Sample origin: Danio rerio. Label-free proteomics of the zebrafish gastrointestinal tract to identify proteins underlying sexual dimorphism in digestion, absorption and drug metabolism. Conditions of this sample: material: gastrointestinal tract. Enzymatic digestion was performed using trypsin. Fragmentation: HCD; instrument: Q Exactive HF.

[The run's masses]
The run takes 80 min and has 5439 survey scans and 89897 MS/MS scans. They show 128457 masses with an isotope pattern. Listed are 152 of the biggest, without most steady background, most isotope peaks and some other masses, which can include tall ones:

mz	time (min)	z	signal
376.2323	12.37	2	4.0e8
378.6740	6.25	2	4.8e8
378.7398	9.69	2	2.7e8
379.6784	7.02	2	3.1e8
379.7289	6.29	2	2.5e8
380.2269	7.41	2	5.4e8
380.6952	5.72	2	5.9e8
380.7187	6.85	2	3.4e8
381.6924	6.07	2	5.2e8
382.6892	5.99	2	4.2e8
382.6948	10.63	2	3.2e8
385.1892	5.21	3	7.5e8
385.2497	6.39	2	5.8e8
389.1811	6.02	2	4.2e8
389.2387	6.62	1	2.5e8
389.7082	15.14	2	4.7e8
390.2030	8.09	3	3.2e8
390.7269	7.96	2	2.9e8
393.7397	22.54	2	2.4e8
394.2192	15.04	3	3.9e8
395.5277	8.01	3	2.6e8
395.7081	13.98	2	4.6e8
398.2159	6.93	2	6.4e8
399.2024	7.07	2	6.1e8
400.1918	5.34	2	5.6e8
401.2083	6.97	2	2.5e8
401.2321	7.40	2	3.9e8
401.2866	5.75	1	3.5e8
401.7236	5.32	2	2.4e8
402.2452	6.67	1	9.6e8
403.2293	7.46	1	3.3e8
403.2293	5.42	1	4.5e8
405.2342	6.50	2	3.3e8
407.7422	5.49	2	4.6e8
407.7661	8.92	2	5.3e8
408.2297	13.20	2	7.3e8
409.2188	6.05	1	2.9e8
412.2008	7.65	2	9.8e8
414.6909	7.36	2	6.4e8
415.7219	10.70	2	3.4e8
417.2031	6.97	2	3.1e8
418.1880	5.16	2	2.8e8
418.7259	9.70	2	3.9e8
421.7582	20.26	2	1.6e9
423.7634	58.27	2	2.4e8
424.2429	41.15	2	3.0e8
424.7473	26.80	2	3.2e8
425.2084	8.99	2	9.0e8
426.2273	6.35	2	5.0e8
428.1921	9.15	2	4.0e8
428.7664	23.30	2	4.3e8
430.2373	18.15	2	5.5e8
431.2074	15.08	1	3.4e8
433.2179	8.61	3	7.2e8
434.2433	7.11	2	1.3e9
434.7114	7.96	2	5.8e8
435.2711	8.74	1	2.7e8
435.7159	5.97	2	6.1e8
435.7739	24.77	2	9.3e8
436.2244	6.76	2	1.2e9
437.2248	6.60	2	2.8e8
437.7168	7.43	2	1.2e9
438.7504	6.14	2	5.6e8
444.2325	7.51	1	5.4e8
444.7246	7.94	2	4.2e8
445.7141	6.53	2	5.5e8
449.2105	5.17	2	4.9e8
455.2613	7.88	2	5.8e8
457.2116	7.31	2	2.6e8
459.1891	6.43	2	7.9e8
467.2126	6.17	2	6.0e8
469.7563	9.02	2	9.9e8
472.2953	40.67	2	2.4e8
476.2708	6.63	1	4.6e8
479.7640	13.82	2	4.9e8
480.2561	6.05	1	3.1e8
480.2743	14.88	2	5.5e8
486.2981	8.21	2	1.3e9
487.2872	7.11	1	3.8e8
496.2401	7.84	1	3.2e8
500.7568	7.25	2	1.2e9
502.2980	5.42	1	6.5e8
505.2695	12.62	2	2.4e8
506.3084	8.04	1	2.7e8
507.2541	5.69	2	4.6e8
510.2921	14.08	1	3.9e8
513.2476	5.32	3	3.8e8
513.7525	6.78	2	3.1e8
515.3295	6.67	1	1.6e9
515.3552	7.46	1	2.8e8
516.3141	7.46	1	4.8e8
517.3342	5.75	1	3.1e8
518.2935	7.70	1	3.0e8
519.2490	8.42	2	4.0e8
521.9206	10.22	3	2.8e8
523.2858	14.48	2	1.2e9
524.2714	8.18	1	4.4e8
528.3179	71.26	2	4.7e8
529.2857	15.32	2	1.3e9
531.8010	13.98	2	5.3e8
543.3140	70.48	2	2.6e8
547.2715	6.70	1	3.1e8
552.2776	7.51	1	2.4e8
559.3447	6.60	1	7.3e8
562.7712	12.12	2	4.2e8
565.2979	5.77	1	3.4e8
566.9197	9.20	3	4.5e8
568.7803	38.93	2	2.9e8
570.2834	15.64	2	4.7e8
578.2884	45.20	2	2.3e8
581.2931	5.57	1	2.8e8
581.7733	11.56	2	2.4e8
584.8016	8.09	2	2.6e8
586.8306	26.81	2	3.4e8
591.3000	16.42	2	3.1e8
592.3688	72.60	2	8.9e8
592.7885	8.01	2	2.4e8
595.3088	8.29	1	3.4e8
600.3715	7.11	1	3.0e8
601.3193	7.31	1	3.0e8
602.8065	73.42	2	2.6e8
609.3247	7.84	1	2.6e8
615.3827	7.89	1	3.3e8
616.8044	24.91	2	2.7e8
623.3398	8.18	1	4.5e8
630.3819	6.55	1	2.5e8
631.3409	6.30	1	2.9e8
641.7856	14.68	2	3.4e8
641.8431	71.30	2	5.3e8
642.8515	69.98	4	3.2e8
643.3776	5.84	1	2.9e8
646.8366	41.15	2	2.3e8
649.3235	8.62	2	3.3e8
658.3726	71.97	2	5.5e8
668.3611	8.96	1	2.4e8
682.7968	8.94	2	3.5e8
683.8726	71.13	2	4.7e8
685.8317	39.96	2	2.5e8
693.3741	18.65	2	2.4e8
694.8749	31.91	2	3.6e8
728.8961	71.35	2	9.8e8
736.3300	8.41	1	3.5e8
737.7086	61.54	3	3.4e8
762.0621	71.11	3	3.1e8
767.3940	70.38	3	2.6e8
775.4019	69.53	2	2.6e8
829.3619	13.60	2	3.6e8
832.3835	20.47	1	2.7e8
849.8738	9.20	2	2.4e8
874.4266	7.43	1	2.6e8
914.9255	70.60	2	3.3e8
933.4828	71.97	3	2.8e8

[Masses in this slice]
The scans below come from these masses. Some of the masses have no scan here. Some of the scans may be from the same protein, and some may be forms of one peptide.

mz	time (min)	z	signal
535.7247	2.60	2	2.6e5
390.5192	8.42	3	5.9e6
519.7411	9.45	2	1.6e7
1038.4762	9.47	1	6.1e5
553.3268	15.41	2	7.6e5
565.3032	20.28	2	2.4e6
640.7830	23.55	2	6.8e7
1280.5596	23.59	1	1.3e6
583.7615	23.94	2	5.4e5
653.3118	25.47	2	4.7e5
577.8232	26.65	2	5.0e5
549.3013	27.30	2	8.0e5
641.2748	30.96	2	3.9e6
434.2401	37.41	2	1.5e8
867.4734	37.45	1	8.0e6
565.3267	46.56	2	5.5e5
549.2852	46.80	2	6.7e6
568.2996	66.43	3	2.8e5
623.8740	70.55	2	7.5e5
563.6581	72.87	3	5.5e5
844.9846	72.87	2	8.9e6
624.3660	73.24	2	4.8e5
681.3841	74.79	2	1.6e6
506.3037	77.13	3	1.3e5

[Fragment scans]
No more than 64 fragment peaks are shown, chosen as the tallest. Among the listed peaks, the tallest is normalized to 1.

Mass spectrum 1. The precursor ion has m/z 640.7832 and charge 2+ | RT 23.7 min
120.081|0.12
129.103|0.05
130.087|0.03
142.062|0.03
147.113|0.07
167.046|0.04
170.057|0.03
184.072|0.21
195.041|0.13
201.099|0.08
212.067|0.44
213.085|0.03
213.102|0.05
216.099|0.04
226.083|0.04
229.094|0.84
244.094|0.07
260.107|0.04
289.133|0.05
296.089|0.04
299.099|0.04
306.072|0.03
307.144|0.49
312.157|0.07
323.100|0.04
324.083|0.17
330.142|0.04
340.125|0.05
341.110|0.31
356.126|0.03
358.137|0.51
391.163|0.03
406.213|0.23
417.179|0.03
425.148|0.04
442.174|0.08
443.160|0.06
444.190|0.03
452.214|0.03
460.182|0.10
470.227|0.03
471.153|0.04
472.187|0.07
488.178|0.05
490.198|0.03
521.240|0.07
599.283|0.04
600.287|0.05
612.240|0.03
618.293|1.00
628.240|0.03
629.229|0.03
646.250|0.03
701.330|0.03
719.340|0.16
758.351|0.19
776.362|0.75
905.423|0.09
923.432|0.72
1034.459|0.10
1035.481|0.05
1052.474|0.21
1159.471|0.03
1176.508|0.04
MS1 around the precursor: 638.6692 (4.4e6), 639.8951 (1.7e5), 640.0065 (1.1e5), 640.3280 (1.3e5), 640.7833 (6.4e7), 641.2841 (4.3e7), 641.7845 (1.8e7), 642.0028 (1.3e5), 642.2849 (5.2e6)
What each peak is:
y1 +K	147.113
y2 +C(cam)	307.144
y3 +V	406.213
y4 +D	521.240
y5 +P	618.293
y6 +T	719.340
y7 +G	776.362
y8 +F	923.432
y9 +E	1052.474
b2 +NN	229.094
b3 +E	358.137
y1-H2O	129.103
y1-NH3	130.087
y2-H2O	289.133
y5-H2O	600.287
y6-H2O	701.330
y7-H2O	758.351
y8-H2O	905.423
y9-H2O	1034.459
b2-NH3	212.067
b3-H2O	340.125
b3-NH3	341.110
b4-NH3	488.178
b6-NH3	646.250
a2	201.099
a3	330.142
internal NE-CO	216.099
internal NE-H2O	226.083
internal NE	244.094
internal VC(cam)	260.107
internal PDV	312.157
internal NEF	391.163
internal PDVC(cam)	472.187
F immonium	120.081
Plausible peptides:
1. NNEFGTPDVC(cam)K 99%
Protein: Lysosome-associated membrane glycoprotein 1 (cd68, A0ACD6B5I3)

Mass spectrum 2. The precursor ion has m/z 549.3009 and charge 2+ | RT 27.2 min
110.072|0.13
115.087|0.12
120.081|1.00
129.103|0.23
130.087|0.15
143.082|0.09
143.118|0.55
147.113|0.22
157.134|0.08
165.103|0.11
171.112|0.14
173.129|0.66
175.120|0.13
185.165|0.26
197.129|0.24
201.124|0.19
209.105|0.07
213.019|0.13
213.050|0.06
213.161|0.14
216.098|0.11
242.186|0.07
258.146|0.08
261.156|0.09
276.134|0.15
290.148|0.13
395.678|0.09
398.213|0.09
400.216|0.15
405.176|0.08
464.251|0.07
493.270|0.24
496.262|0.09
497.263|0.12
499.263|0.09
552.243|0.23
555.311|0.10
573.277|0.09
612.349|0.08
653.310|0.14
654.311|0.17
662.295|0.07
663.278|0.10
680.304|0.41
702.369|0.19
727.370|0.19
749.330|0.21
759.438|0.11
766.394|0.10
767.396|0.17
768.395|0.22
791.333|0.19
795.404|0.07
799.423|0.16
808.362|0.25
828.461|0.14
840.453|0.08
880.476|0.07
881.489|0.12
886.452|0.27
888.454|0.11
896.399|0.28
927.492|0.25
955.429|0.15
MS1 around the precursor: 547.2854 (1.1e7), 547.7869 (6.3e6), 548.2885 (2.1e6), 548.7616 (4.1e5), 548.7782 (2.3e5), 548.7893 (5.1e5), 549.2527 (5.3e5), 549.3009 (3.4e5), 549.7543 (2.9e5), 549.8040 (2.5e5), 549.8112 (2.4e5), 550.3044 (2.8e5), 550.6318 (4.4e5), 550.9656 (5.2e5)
What each peak is:
y1 +K	147.113
y2 +N	261.156
y3 +H	398.213
y4 +T	499.263
y5 +L	612.349
y6 +D	727.370
y7 +L	840.453
y8 +S	927.492
y8 2+	464.251
b2 +GL	171.112
b3 +S	258.146
y1-H2O	129.103
y1-NH3	130.087
a2	143.118
H immonium	110.072
Plausible peptides:
1. GLSLDLTHNK 99%
Protein: Lysosome-associated membrane glycoprotein 1 (cd68, A0ACD6B5I3)

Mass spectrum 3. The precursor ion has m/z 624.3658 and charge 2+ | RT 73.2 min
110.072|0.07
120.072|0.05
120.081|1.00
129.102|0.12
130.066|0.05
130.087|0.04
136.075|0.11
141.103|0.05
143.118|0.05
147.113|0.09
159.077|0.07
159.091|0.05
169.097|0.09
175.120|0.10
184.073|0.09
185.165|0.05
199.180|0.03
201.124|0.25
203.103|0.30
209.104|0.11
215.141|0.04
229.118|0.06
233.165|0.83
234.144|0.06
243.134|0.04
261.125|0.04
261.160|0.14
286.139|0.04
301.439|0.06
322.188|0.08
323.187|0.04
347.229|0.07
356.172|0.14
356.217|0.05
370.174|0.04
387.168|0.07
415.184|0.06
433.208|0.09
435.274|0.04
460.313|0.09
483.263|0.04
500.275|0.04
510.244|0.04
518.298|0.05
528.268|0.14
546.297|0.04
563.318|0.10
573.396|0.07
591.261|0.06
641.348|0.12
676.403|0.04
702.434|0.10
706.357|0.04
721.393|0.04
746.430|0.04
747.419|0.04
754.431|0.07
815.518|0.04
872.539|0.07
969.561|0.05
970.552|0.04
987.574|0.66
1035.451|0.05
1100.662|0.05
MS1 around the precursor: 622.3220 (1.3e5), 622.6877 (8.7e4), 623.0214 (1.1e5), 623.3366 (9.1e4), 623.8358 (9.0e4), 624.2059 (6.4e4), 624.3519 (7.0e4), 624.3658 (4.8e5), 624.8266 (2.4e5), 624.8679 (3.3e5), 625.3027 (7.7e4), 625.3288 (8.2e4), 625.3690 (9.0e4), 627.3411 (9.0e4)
What each peak is:
y1 +K	147.113
y2 +S	234.144
y3 +L	347.229
y4 +L	460.313
y5 +I	573.396
y6 +E	702.434
y7 +L	815.518
y8 +G	872.539
y9 +N(deam)	987.574
y10 +L	1100.662
b2 +FL	261.160
b4 +N(deam)G	433.208
b5 +L	546.297
y1-H2O	129.102
y1-NH3	130.087
y9-H2O	969.561
y9-NH3	970.552
a2	233.165
a5	518.298
internal LS	201.124
internal LE-CO	215.141
internal LN(deam)	229.118
internal LE	243.134
internal LN(deam)G	286.139
internal LEI	356.217
internal N(deam)GLE	415.184
F immonium	120.081
Plausible peptides:
1. FLN(deam)GLEILLSK 99%
Protein: Midasin (mdn1, A0A8M1RP38)

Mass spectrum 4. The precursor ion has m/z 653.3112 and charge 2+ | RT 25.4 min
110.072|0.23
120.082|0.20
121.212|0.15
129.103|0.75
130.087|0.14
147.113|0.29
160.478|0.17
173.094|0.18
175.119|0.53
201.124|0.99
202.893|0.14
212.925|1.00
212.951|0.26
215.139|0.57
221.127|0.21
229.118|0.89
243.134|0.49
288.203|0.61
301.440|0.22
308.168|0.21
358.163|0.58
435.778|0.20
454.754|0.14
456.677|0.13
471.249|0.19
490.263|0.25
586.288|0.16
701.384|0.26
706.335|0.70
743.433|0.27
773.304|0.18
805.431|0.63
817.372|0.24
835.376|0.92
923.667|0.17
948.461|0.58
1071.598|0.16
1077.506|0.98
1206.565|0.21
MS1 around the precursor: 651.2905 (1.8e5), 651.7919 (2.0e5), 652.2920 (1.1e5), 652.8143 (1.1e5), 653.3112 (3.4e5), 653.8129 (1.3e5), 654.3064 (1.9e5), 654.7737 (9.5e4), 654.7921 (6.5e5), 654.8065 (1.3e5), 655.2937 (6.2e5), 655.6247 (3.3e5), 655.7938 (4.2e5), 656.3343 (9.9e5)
What each peak is:
y1 +R	175.119
y2 +L	288.203
y4 +SD	490.263
y6 +SE	706.335
y7 +E	835.376
y8 +L	948.461
y9 +E	1077.506
y10 +E	1206.565
b2 +VE	229.118
b3 +E	358.163
b4 +L	471.249
y7-H2O	817.372
a2	201.124
internal EL-CO	215.139
internal EL	243.134
Plausible peptides:
1. VEELESESDLR 99%
Protein: Midasin (mdn1, A0A8M1RP38)

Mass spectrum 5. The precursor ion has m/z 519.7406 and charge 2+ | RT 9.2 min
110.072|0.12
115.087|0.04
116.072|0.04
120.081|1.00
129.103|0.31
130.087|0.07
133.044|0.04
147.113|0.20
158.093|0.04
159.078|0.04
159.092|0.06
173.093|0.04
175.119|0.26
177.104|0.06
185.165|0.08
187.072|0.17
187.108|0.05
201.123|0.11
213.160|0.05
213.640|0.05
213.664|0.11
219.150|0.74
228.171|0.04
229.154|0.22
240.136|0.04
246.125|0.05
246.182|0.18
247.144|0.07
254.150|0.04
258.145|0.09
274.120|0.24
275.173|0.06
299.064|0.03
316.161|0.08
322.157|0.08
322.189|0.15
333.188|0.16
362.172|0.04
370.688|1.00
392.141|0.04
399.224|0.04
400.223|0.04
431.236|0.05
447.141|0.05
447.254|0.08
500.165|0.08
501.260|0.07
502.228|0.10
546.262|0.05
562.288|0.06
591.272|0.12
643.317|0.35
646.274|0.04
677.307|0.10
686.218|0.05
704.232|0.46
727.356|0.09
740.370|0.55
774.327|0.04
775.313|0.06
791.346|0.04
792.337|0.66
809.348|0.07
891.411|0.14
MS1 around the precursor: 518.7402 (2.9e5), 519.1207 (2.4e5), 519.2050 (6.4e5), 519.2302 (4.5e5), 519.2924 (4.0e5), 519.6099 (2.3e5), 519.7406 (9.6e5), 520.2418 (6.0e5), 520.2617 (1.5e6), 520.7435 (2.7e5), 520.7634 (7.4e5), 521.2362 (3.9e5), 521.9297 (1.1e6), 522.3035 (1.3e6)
What each peak is:
y1 +K	147.113
y2 +Q	275.173
y4 +TA	447.254
y5 +D	562.288
y6 +D	677.307
y7 +N(deam)	792.337
y8 +V	891.411
b2 +FV	247.144
b3 +N(deam)	362.172
y1-H2O	129.103
y1-NH3	130.087
y2-NH3	258.145
y7-H2O	774.327
y7-NH3	775.313
a2	219.150
F immonium	120.081
Plausible peptides:
1. FVN(deam)DDTAQK 99%
Protein: Lysosome-associated membrane glycoprotein 1 (cd68, A0ACD6B5I3)

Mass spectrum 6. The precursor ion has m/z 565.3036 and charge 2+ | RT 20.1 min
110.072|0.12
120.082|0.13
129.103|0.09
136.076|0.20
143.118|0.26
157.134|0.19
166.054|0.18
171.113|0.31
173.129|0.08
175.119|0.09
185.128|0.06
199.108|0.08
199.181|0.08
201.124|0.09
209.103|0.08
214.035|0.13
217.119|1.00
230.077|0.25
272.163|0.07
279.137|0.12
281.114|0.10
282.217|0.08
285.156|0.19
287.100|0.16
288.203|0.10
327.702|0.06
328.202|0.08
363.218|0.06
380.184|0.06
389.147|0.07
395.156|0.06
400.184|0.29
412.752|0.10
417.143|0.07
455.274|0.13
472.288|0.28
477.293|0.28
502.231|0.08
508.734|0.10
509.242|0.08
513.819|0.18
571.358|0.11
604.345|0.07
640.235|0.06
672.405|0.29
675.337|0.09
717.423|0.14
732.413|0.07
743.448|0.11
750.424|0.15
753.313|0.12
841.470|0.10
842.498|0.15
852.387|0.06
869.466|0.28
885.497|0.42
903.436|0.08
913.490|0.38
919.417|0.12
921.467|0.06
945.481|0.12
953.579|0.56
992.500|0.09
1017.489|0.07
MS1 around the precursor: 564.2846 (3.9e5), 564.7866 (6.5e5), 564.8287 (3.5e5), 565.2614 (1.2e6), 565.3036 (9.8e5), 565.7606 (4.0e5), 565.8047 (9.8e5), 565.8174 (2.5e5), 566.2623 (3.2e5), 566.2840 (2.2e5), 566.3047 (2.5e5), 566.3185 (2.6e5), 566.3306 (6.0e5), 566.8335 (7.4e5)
What each peak is:
y2 +PT	217.119
y3 +Y	380.184
y6 +PPT	675.337
y8 +NR	945.481
b2 +AL	185.128
b4 +NR	455.274
b7 +PPT	750.424
b8 +Y	913.490
y2-H2O	199.108
b7-H2O	732.413
a2	157.134
a8	885.497
Y immonium	136.076
Plausible peptides:
1. ALNRPPTYPT 55%
2. something unlisted 45%
Protein: Eukaryotic translation initiation factor 5 (eif5, Q7ZWA9), if the peptide is right

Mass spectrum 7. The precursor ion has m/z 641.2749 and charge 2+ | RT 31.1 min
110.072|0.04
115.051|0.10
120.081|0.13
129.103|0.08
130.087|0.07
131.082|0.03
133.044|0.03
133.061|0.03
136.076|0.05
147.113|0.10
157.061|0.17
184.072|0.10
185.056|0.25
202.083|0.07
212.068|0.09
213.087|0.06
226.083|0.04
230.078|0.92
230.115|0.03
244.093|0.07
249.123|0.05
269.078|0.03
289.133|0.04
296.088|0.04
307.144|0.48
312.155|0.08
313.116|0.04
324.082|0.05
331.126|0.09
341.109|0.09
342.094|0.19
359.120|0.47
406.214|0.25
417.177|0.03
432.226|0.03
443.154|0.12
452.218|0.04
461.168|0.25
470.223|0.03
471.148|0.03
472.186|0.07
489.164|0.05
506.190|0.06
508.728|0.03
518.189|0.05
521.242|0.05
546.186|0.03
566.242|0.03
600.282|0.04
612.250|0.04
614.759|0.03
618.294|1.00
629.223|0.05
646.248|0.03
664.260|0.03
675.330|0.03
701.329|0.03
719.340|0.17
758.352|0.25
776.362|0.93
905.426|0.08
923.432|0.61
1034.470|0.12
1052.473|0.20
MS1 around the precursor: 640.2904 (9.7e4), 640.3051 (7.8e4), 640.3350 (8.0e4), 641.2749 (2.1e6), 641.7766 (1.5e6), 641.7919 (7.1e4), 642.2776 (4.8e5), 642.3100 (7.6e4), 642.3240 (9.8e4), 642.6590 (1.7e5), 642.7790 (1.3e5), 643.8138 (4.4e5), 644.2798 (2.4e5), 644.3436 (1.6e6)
Against scan 1, the neutral mass is about 0.98 Da heavier. The peaks in common include scan 1's y2, y3, y4, y5, y6, y7, y8 and y9. Moved by the same mass: scan 1's b2 to 230.078, b3 to 359.120.
What each peak is:
y1 +K	147.113
y2 +C(cam)	307.144
y3 +V	406.214
y4 +D	521.242
y5 +P	618.294
y6 +T	719.340
y7 +G	776.362
y8 +F	923.432
y9 +E	1052.473
b2 +NN(deam)	230.078
b3 +E	359.120
b4 +F	506.190
b6 +GT	664.260
y1-H2O	129.103
y1-NH3	130.087
y2-H2O	289.133
y5-H2O	600.282
y6-H2O	701.329
y7-H2O	758.352
y8-H2O	905.426
y9-H2O	1034.470
b2-H2O	212.068
b3-H2O	341.109
b3-NH3	342.094
b4-NH3	489.164
b5-NH3	546.186
b6-H2O	646.248
a2	202.083
a3	331.126
internal PD	213.087
internal PDV	312.155
internal PDVC(cam)	472.186
F immonium	120.081
C(cam) immonium	133.044
Plausible peptides:
1. NN(deam)EFGTPDVC(cam)K 75%
2. N(deam)NEFGTPDVC(cam)K 20%
Protein: Lysosome-associated membrane glycoprotein 1 (cd68, A0ACD6B5I3)

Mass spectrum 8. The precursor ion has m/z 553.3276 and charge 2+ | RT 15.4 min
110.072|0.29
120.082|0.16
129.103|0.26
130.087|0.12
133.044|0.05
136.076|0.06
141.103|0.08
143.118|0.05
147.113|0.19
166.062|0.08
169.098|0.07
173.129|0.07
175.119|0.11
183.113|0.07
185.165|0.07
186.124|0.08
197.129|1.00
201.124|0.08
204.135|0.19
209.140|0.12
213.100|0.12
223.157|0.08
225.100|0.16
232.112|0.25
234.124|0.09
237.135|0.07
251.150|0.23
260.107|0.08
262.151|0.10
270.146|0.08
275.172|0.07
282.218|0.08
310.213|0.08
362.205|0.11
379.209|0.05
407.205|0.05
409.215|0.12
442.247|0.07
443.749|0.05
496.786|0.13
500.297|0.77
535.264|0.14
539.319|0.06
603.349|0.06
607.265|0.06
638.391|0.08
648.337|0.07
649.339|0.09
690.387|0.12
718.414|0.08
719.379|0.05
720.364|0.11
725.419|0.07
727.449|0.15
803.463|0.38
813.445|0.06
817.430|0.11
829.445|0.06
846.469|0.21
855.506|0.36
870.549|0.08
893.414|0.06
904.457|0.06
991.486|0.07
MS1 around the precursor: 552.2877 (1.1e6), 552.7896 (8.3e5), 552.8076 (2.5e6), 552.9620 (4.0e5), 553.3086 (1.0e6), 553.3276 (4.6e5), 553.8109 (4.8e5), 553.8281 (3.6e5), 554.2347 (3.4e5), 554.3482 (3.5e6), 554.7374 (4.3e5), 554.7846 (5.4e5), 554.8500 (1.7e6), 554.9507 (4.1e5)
What each peak is:
y1 +R	175.119
y6	727.449
y7 +Q	855.506
y8 2+ +H	496.786
b2 +LH	251.150
b3 +Q	379.209
a2	223.157
H immonium	110.072
Plausible peptides:
1. LHQTQLLPR 65%
2. something unlisted 35%
Protein: Eukaryotic translation initiation factor 5 (eif5, Q7ZWA9), if the peptide is right

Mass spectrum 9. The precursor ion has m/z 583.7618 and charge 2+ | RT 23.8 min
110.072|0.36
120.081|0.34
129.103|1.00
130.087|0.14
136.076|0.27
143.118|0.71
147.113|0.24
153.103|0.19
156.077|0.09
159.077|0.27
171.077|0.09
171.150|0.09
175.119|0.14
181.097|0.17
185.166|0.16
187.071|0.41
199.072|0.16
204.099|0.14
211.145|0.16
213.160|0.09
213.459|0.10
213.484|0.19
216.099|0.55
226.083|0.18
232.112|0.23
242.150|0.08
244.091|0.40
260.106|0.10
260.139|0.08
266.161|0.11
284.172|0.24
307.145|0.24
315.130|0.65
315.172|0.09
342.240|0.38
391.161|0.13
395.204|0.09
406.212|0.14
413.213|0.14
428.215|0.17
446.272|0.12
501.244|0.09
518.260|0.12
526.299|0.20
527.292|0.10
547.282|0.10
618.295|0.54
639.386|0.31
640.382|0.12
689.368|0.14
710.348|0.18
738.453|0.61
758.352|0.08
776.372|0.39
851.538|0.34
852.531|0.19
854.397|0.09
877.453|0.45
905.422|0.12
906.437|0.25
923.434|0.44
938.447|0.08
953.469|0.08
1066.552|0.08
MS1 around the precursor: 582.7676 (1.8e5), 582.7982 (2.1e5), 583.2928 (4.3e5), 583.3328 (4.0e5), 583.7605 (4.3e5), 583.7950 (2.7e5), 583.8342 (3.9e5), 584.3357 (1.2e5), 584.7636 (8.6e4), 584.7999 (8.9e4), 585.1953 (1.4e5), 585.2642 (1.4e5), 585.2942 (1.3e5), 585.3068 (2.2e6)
Compared with scan 1, this peptide measures about 114.04 Da lighter. The peaks in common include scan 1's y1, y2, y3, y5, y7 and y8. Moved by the same mass: that scan's b3 to 244.091 (b2 here).
What each peak is:
y1 +K	147.113
y2 +C(cam)	307.145
y3 +V	406.212
y5 +PD	618.295
y7 +GT	776.372
y8 +F	923.434
b2 +NE	244.091
b3 +F	391.161
y1-H2O	129.103
y1-NH3	130.087
y7-H2O	758.352
y8-H2O	905.422
b2-H2O	226.083
a2	216.099
F immonium	120.081
Plausible peptides:
1. NEFGTPDVC(cam)K 99%
Protein: Lysosome-associated membrane glycoprotein 1 (cd68, A0ACD6B5I3)

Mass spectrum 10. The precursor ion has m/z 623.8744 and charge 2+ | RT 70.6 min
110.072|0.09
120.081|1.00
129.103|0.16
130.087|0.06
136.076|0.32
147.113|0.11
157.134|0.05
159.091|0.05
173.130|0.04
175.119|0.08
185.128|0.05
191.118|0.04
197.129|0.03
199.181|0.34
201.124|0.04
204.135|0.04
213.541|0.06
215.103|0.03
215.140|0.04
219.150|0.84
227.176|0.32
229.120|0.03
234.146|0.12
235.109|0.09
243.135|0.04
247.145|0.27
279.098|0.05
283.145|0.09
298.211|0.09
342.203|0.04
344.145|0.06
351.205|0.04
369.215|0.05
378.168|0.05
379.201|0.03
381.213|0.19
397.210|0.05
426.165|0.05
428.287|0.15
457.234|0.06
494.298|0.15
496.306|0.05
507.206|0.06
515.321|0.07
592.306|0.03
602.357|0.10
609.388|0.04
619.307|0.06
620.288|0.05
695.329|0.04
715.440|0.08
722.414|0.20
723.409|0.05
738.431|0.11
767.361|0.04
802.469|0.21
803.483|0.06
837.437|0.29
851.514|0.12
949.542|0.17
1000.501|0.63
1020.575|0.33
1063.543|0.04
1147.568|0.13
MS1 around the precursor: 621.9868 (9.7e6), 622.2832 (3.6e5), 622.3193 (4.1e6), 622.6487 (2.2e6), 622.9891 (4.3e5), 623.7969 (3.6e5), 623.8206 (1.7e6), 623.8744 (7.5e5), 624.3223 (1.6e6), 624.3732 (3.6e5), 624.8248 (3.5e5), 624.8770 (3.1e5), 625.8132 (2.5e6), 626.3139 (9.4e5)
What each peak is:
y1 +K	147.113
y4 +PLA	428.287
y5 +S	515.321
y6 +S	602.357
y7 +L	715.440
y8 +S	802.469
y9 +F	949.542
y10 +A	1020.575
b2 +IL	227.176
b3 +A	298.211
y1-H2O	129.103
y1-NH3	130.087
y2-NH3	201.124
a2	199.181
internal SPLA	369.215
F immonium	120.081
Plausible peptides:
1. ILAFSLSSPLAK 99%
Protein: Midasin (mdn1, A0A8M1RP38)

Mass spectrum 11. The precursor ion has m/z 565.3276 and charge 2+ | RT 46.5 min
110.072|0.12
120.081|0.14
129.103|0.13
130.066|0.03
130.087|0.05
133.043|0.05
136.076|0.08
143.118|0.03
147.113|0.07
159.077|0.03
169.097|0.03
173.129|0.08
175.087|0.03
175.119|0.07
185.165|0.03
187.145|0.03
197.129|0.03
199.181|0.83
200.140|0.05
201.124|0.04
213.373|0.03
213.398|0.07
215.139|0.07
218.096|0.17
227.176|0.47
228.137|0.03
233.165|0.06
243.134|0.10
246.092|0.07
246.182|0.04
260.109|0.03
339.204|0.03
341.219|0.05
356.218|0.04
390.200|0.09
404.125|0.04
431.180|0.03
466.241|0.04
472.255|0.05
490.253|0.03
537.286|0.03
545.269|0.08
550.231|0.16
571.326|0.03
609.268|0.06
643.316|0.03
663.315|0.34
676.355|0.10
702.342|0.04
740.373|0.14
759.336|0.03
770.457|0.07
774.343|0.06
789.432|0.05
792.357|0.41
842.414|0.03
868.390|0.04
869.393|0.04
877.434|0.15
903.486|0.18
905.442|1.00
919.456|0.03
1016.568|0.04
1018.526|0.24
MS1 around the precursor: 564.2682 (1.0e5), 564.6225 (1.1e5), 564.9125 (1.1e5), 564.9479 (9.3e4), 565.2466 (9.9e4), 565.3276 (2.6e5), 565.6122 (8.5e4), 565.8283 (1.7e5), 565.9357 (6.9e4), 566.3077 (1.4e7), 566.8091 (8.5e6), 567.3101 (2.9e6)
What each peak is:
y1 +K	147.113
y2 +V	246.182
y4 +ED	490.253
y6 +SV	676.355
y7 +I	789.432
y8 +N	903.486
y9 +I	1016.568
b2 +II	227.176
b3 +N	341.219
y1-H2O	129.103
y1-NH3	130.087
a2	199.181
internal SVED	431.180
Plausible peptides:
1. IINISVEDVK 99%
Protein: tRNA (cytosine(34)-C(5))-methyltransferase (nsun2, A5PMI3)
Likely co-fragmented peptide: ILLELC(cam)GGEK (2+), giving y4 390.200, y5 550.231, y6 663.315, y7 792.357, y8 905.442, y9 1018.526

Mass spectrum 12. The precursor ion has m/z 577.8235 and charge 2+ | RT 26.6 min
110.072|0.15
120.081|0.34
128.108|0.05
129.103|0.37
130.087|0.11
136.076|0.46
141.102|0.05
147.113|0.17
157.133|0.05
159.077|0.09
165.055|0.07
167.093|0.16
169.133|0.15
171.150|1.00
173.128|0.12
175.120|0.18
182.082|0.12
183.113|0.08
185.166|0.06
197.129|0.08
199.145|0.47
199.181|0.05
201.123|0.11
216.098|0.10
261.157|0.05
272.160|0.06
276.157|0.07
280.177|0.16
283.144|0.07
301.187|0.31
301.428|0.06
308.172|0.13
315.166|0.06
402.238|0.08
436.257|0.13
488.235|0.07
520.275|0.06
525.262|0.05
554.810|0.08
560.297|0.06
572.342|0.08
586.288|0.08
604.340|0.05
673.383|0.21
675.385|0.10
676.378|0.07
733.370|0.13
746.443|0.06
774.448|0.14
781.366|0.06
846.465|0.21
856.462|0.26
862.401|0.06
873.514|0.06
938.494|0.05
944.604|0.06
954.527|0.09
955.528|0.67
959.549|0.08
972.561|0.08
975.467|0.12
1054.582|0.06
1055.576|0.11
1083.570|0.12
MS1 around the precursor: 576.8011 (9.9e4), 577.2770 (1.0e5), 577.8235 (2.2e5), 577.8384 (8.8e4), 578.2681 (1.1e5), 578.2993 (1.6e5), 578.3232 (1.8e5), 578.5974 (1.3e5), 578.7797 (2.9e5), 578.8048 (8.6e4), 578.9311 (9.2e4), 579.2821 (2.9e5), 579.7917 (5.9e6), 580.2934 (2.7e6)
What each peak is: none
Plausible peptides: no peptide assigned

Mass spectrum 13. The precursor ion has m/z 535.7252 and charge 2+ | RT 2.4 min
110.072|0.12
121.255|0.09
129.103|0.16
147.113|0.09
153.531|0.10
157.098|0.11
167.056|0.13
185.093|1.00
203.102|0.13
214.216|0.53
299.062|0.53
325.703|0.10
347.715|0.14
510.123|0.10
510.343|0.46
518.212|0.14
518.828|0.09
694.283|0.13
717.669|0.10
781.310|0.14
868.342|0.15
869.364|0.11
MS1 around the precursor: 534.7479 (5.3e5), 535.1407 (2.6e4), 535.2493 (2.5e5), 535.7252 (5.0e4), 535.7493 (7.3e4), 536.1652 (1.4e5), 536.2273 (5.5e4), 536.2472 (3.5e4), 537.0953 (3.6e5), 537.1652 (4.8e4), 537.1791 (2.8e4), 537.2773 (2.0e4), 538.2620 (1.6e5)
What each peak is:
y1 +K	147.113
y6	694.283
y7 +S	781.310
y8 +S	868.342
b2 +TT	203.102
y1-H2O	129.103
b2-H2O	185.093
Plausible peptides:
1. TTSSGGC(cam)SE(cam)K 35%
2. something unlisted 65%
Protein: Lysosome-associated membrane glycoprotein 1 (cd68, A0ACD6B5I3), if the peptide is right

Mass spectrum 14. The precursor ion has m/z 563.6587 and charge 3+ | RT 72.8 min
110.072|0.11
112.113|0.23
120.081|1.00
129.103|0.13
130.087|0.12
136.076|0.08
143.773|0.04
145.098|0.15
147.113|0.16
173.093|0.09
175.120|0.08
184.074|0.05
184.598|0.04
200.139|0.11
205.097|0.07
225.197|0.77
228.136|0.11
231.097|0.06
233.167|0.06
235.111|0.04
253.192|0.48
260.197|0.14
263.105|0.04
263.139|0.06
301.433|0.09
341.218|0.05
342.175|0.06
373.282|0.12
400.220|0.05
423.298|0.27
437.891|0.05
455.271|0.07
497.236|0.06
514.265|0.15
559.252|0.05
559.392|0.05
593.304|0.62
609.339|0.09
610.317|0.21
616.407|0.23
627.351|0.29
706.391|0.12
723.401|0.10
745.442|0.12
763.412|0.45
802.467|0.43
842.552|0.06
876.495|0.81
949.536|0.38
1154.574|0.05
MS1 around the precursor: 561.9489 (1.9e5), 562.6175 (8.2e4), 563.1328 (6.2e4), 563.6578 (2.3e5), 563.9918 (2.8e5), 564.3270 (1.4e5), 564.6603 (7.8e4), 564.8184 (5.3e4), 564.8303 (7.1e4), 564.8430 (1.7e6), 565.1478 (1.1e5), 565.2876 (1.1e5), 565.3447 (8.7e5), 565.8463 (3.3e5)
What each peak is:
y1 +K	147.113
y2 +L	260.197
y3 +I	373.282
y5 +SV	559.392
y6 +G	616.407
y7 +E	745.442
y8 +G	802.467
y9 +F	949.536
b2 +TA	173.093
b4 +NI	400.220
b5 +N	514.265
b6 +L	627.351
y1-H2O	129.103
y1-NH3	130.087
b5-NH3	497.236
b6-H2O	609.339
b6-NH3	610.317
b7-NH3	723.401
a2	145.098
internal NI-CO	200.139
internal FG	205.097
internal NI	228.136
internal INL	341.218
internal NIN	342.175
F immonium	120.081
Plausible peptides:
1. TANINLLFGEGSVILK 99%
Protein: Lysosome-associated membrane glycoprotein 1 (cd68, A0ACD6B5I3)

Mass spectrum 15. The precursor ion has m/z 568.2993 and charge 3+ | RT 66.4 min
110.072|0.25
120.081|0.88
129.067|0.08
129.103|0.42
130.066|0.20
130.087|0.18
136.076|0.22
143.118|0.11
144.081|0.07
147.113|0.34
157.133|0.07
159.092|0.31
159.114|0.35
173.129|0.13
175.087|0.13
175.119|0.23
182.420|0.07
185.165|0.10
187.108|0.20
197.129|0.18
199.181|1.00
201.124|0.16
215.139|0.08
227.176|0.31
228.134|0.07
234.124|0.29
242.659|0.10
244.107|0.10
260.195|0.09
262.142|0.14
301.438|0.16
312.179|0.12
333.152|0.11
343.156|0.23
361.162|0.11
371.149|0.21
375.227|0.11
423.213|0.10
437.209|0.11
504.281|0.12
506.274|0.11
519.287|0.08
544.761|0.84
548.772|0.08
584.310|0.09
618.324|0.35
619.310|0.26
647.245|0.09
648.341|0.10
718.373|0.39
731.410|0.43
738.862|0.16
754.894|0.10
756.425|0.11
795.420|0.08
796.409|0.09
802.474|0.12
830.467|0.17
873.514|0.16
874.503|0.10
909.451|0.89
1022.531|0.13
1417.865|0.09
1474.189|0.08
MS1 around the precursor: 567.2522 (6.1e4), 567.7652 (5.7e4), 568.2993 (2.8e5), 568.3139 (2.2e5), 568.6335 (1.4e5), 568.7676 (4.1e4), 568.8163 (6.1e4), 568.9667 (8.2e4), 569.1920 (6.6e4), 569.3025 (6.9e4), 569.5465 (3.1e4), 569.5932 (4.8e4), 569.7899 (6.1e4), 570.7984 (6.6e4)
What each peak is:
y1 +K	147.113
y2 +D	262.142
y3 +L	375.227
y5 +GW	618.324
y6 +I	731.410
y7 +V	830.467
y12 2+	738.862
b2 +IL	227.176
b7 2+	437.209
y1-H2O	129.103
y1-NH3	130.087
a2	199.181
W immonium	159.092
Plausible peptides:
1. ILDKC(cam)NEVIGWLDK 98%
Protein: Heat shock cognate 71 kDa protein (hspa8, Q90473)

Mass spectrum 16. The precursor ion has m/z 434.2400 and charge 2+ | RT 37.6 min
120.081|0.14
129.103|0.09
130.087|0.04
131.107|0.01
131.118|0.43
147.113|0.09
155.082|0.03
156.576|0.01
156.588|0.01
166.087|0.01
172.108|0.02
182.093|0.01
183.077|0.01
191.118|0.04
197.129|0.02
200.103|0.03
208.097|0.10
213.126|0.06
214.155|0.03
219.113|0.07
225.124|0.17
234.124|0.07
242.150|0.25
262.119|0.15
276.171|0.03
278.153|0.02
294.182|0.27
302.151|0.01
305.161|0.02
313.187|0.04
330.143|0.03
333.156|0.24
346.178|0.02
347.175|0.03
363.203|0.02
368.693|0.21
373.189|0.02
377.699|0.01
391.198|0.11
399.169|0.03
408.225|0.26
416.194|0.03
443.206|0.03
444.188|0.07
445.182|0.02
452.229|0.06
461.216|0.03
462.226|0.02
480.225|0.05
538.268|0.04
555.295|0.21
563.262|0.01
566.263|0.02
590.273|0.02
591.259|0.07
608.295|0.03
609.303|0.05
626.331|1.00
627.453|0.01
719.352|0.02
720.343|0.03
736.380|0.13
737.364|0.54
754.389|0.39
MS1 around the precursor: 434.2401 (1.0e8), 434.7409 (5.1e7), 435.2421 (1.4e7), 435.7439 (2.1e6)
What each peak is:
y1 +K	147.113
y2 +F	294.182
y3 +N	408.225
y4 +F	555.295
y4 2+	278.153
y5 +A	626.331
y6 +Q	754.389
y6 2+	377.699
b2 +IQ	242.150
b3 +A	313.187
y1-H2O	129.103
y1-NH3	130.087
y2-H2O	276.171
y3-NH3	391.198
y4-NH3	538.268
y5-NH3	609.303
y6-NH3	737.364
b2-NH3	225.124
a2	214.155
internal QA-CO	172.108
internal AF-CO	191.118
internal QA	200.103
internal AF	219.113
internal FN-CO	234.124
internal FN	262.119
internal AFN	333.156
internal QAF	347.175
internal QAFN	461.216
internal AFNF	480.225
F immonium	120.081
Plausible peptides:
1. IQAFNFK 99%
Protein: Lysosome-associated membrane glycoprotein 1 (cd68, A0ACD6B5I3)

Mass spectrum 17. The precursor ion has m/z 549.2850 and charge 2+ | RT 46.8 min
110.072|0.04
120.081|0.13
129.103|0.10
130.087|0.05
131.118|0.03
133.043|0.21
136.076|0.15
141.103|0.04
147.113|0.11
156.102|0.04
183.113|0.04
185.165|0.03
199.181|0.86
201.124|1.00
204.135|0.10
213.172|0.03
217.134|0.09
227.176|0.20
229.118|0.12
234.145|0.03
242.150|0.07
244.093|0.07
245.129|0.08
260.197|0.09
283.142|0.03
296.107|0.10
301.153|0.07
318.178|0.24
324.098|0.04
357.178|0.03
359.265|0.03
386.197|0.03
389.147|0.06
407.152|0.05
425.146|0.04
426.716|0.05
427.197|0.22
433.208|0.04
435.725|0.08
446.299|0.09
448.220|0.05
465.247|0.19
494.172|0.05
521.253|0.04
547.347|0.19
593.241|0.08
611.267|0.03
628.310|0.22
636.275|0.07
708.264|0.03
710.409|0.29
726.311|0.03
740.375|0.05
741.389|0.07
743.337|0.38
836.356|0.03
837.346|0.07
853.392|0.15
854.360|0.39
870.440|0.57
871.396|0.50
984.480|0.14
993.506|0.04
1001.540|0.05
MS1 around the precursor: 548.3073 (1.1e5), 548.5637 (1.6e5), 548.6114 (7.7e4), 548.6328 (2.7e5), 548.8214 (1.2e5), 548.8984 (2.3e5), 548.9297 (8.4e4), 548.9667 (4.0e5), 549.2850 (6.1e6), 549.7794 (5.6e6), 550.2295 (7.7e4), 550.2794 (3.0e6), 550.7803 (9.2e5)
What each peak is:
y1 +K	147.113
y2 +G	204.135
y3 +N	318.178
y4 +F	465.247
y5 +Y	628.310
y6 +D	743.337
y7 +Q	871.396
y8 +L	984.480
b2 +LL	227.176
y1-H2O	129.103
y1-NH3	130.087
y3-NH3	301.153
y4-NH3	448.220
y6-NH3	726.311
y7-H2O	853.392
y7-H2O 2+	427.197
a2	199.181
internal LQ	242.150
internal QD	244.093
internal LQD	357.178
F immonium	120.081
Y immonium	136.076
Plausible peptides:
1. LLQDYFNGK 99%
Protein: Heat shock cognate 71 kDa protein (hspa8, Q90473)

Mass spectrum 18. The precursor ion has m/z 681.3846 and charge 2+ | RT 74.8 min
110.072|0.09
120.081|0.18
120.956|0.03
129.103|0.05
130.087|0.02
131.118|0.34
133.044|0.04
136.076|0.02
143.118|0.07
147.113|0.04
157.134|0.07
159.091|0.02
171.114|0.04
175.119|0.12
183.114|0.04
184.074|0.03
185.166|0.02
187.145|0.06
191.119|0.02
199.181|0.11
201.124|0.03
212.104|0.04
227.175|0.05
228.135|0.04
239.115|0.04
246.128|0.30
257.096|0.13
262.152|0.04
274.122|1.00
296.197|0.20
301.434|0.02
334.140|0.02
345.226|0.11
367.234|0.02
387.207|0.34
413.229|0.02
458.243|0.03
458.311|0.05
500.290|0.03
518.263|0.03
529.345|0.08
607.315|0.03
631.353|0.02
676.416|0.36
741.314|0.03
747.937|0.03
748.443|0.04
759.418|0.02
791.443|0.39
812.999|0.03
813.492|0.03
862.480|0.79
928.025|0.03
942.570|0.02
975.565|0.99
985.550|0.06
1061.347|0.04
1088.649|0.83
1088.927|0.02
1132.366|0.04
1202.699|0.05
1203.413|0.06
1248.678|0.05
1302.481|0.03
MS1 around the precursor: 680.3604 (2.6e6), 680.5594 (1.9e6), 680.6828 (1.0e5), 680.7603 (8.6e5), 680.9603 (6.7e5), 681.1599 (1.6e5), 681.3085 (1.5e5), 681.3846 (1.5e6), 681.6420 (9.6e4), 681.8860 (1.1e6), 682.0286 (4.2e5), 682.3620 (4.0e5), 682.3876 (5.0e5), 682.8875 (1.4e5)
What each peak is:
y1 +R	175.119
y3 +GI	345.226
y4 +I	458.311
y5 +A	529.345
y6 +F	676.416
y7 +D	791.443
y8 +A	862.480
y9 +L	975.565
y10 +I	1088.649
y11 +C(cam)	1248.678
b2 +LC(cam)	274.122
b3 +I	387.207
b4 +L	500.290
a2	246.128
internal IG-CO	143.118
internal IG	171.114
internal IL-CO	199.181
internal IL	227.175
internal ADF	334.140
internal C(cam)ILA	458.243
F immonium	120.081
C(cam) immonium	133.044
Plausible peptides:
1. LC(cam)ILADFAIGIR 99%
Protein: Lysosome-associated membrane glycoprotein 1 (cd68, A0ACD6B5I3)

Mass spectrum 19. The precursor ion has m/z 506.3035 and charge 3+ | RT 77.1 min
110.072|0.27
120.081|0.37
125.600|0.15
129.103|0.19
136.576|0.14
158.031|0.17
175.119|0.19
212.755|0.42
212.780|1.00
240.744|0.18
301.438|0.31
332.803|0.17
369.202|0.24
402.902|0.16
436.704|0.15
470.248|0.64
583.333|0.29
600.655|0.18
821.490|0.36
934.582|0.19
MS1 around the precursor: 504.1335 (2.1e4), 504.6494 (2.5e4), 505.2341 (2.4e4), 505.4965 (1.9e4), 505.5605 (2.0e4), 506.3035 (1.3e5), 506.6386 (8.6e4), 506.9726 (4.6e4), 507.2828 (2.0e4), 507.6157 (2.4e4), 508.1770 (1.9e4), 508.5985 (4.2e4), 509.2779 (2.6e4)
What each peak is:
y1 +R	175.119
y3 +GH	369.202
y4 +T	470.248
y5 +L	583.333
b8	821.490
b9 +L	934.582
H immonium	110.072
Plausible peptides:
1. SSLVHLLALLTGHR 90%
Protein: Midasin (mdn1, A0A8M1RP38)

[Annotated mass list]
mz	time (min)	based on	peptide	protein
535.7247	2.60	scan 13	TTSSGGC(cam)SE(cam)K (only a guess)	cd68, if the peptide is right
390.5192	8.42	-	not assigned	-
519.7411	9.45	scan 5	FVN(deam)DDTAQK	cd68
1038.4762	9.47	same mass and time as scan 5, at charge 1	FVN(deam)DDTAQK	cd68
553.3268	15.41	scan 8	LHQTQLLPR (uncertain)	eif5, if the peptide is right
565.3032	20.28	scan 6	ALNRPPTYPT (uncertain)	eif5, if the peptide is right
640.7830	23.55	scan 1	NNEFGTPDVC(cam)K	cd68
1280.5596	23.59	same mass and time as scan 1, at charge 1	NNEFGTPDVC(cam)K	cd68
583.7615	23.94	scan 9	NEFGTPDVC(cam)K	cd68
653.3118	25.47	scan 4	VEELESESDLR	mdn1
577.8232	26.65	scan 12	not assigned	-
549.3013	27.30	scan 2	GLSLDLTHNK	cd68
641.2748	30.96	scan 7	NN(deam)EFGTPDVC(cam)K (site uncertain)	cd68
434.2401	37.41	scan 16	IQAFNFK	cd68
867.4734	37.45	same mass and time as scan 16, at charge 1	IQAFNFK	cd68
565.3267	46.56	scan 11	IINISVEDVK	nsun2
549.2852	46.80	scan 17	LLQDYFNGK	hspa8
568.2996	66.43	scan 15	ILDKC(cam)NEVIGWLDK	hspa8
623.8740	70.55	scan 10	ILAFSLSSPLAK	mdn1
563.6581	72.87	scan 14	TANINLLFGEGSVILK	cd68
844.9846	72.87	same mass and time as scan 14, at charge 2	TANINLLFGEGSVILK	cd68
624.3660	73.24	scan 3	FLN(deam)GLEILLSK	mdn1
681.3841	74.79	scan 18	LC(cam)ILADFAIGIR	cd68
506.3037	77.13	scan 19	SSLVHLLALLTGHR	mdn1

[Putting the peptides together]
- Scans 1, 2, 5, 7, 9, 14, 16 and 18: 7 peptides of Lysosome-associated membrane glycoprotein 1 (cd68, A0ACD6B5I3). These scans cover residues 162-173, 200-224 and 277-304 of its 345 residues. Scan 13 may belong here too.
- Scans 3, 4, 10 and 19: 4 peptides of Midasin (mdn1, A0A8M1RP38). These scans cover residues 888-898, 2063-2076 and 3741-3763 of its 5527 residues.
- Scans 15 and 17: 2 peptides of Heat shock cognate 71 kDa protein (hspa8, Q90473). These scans cover residues 349-357 and 570-583 of its 649 residues.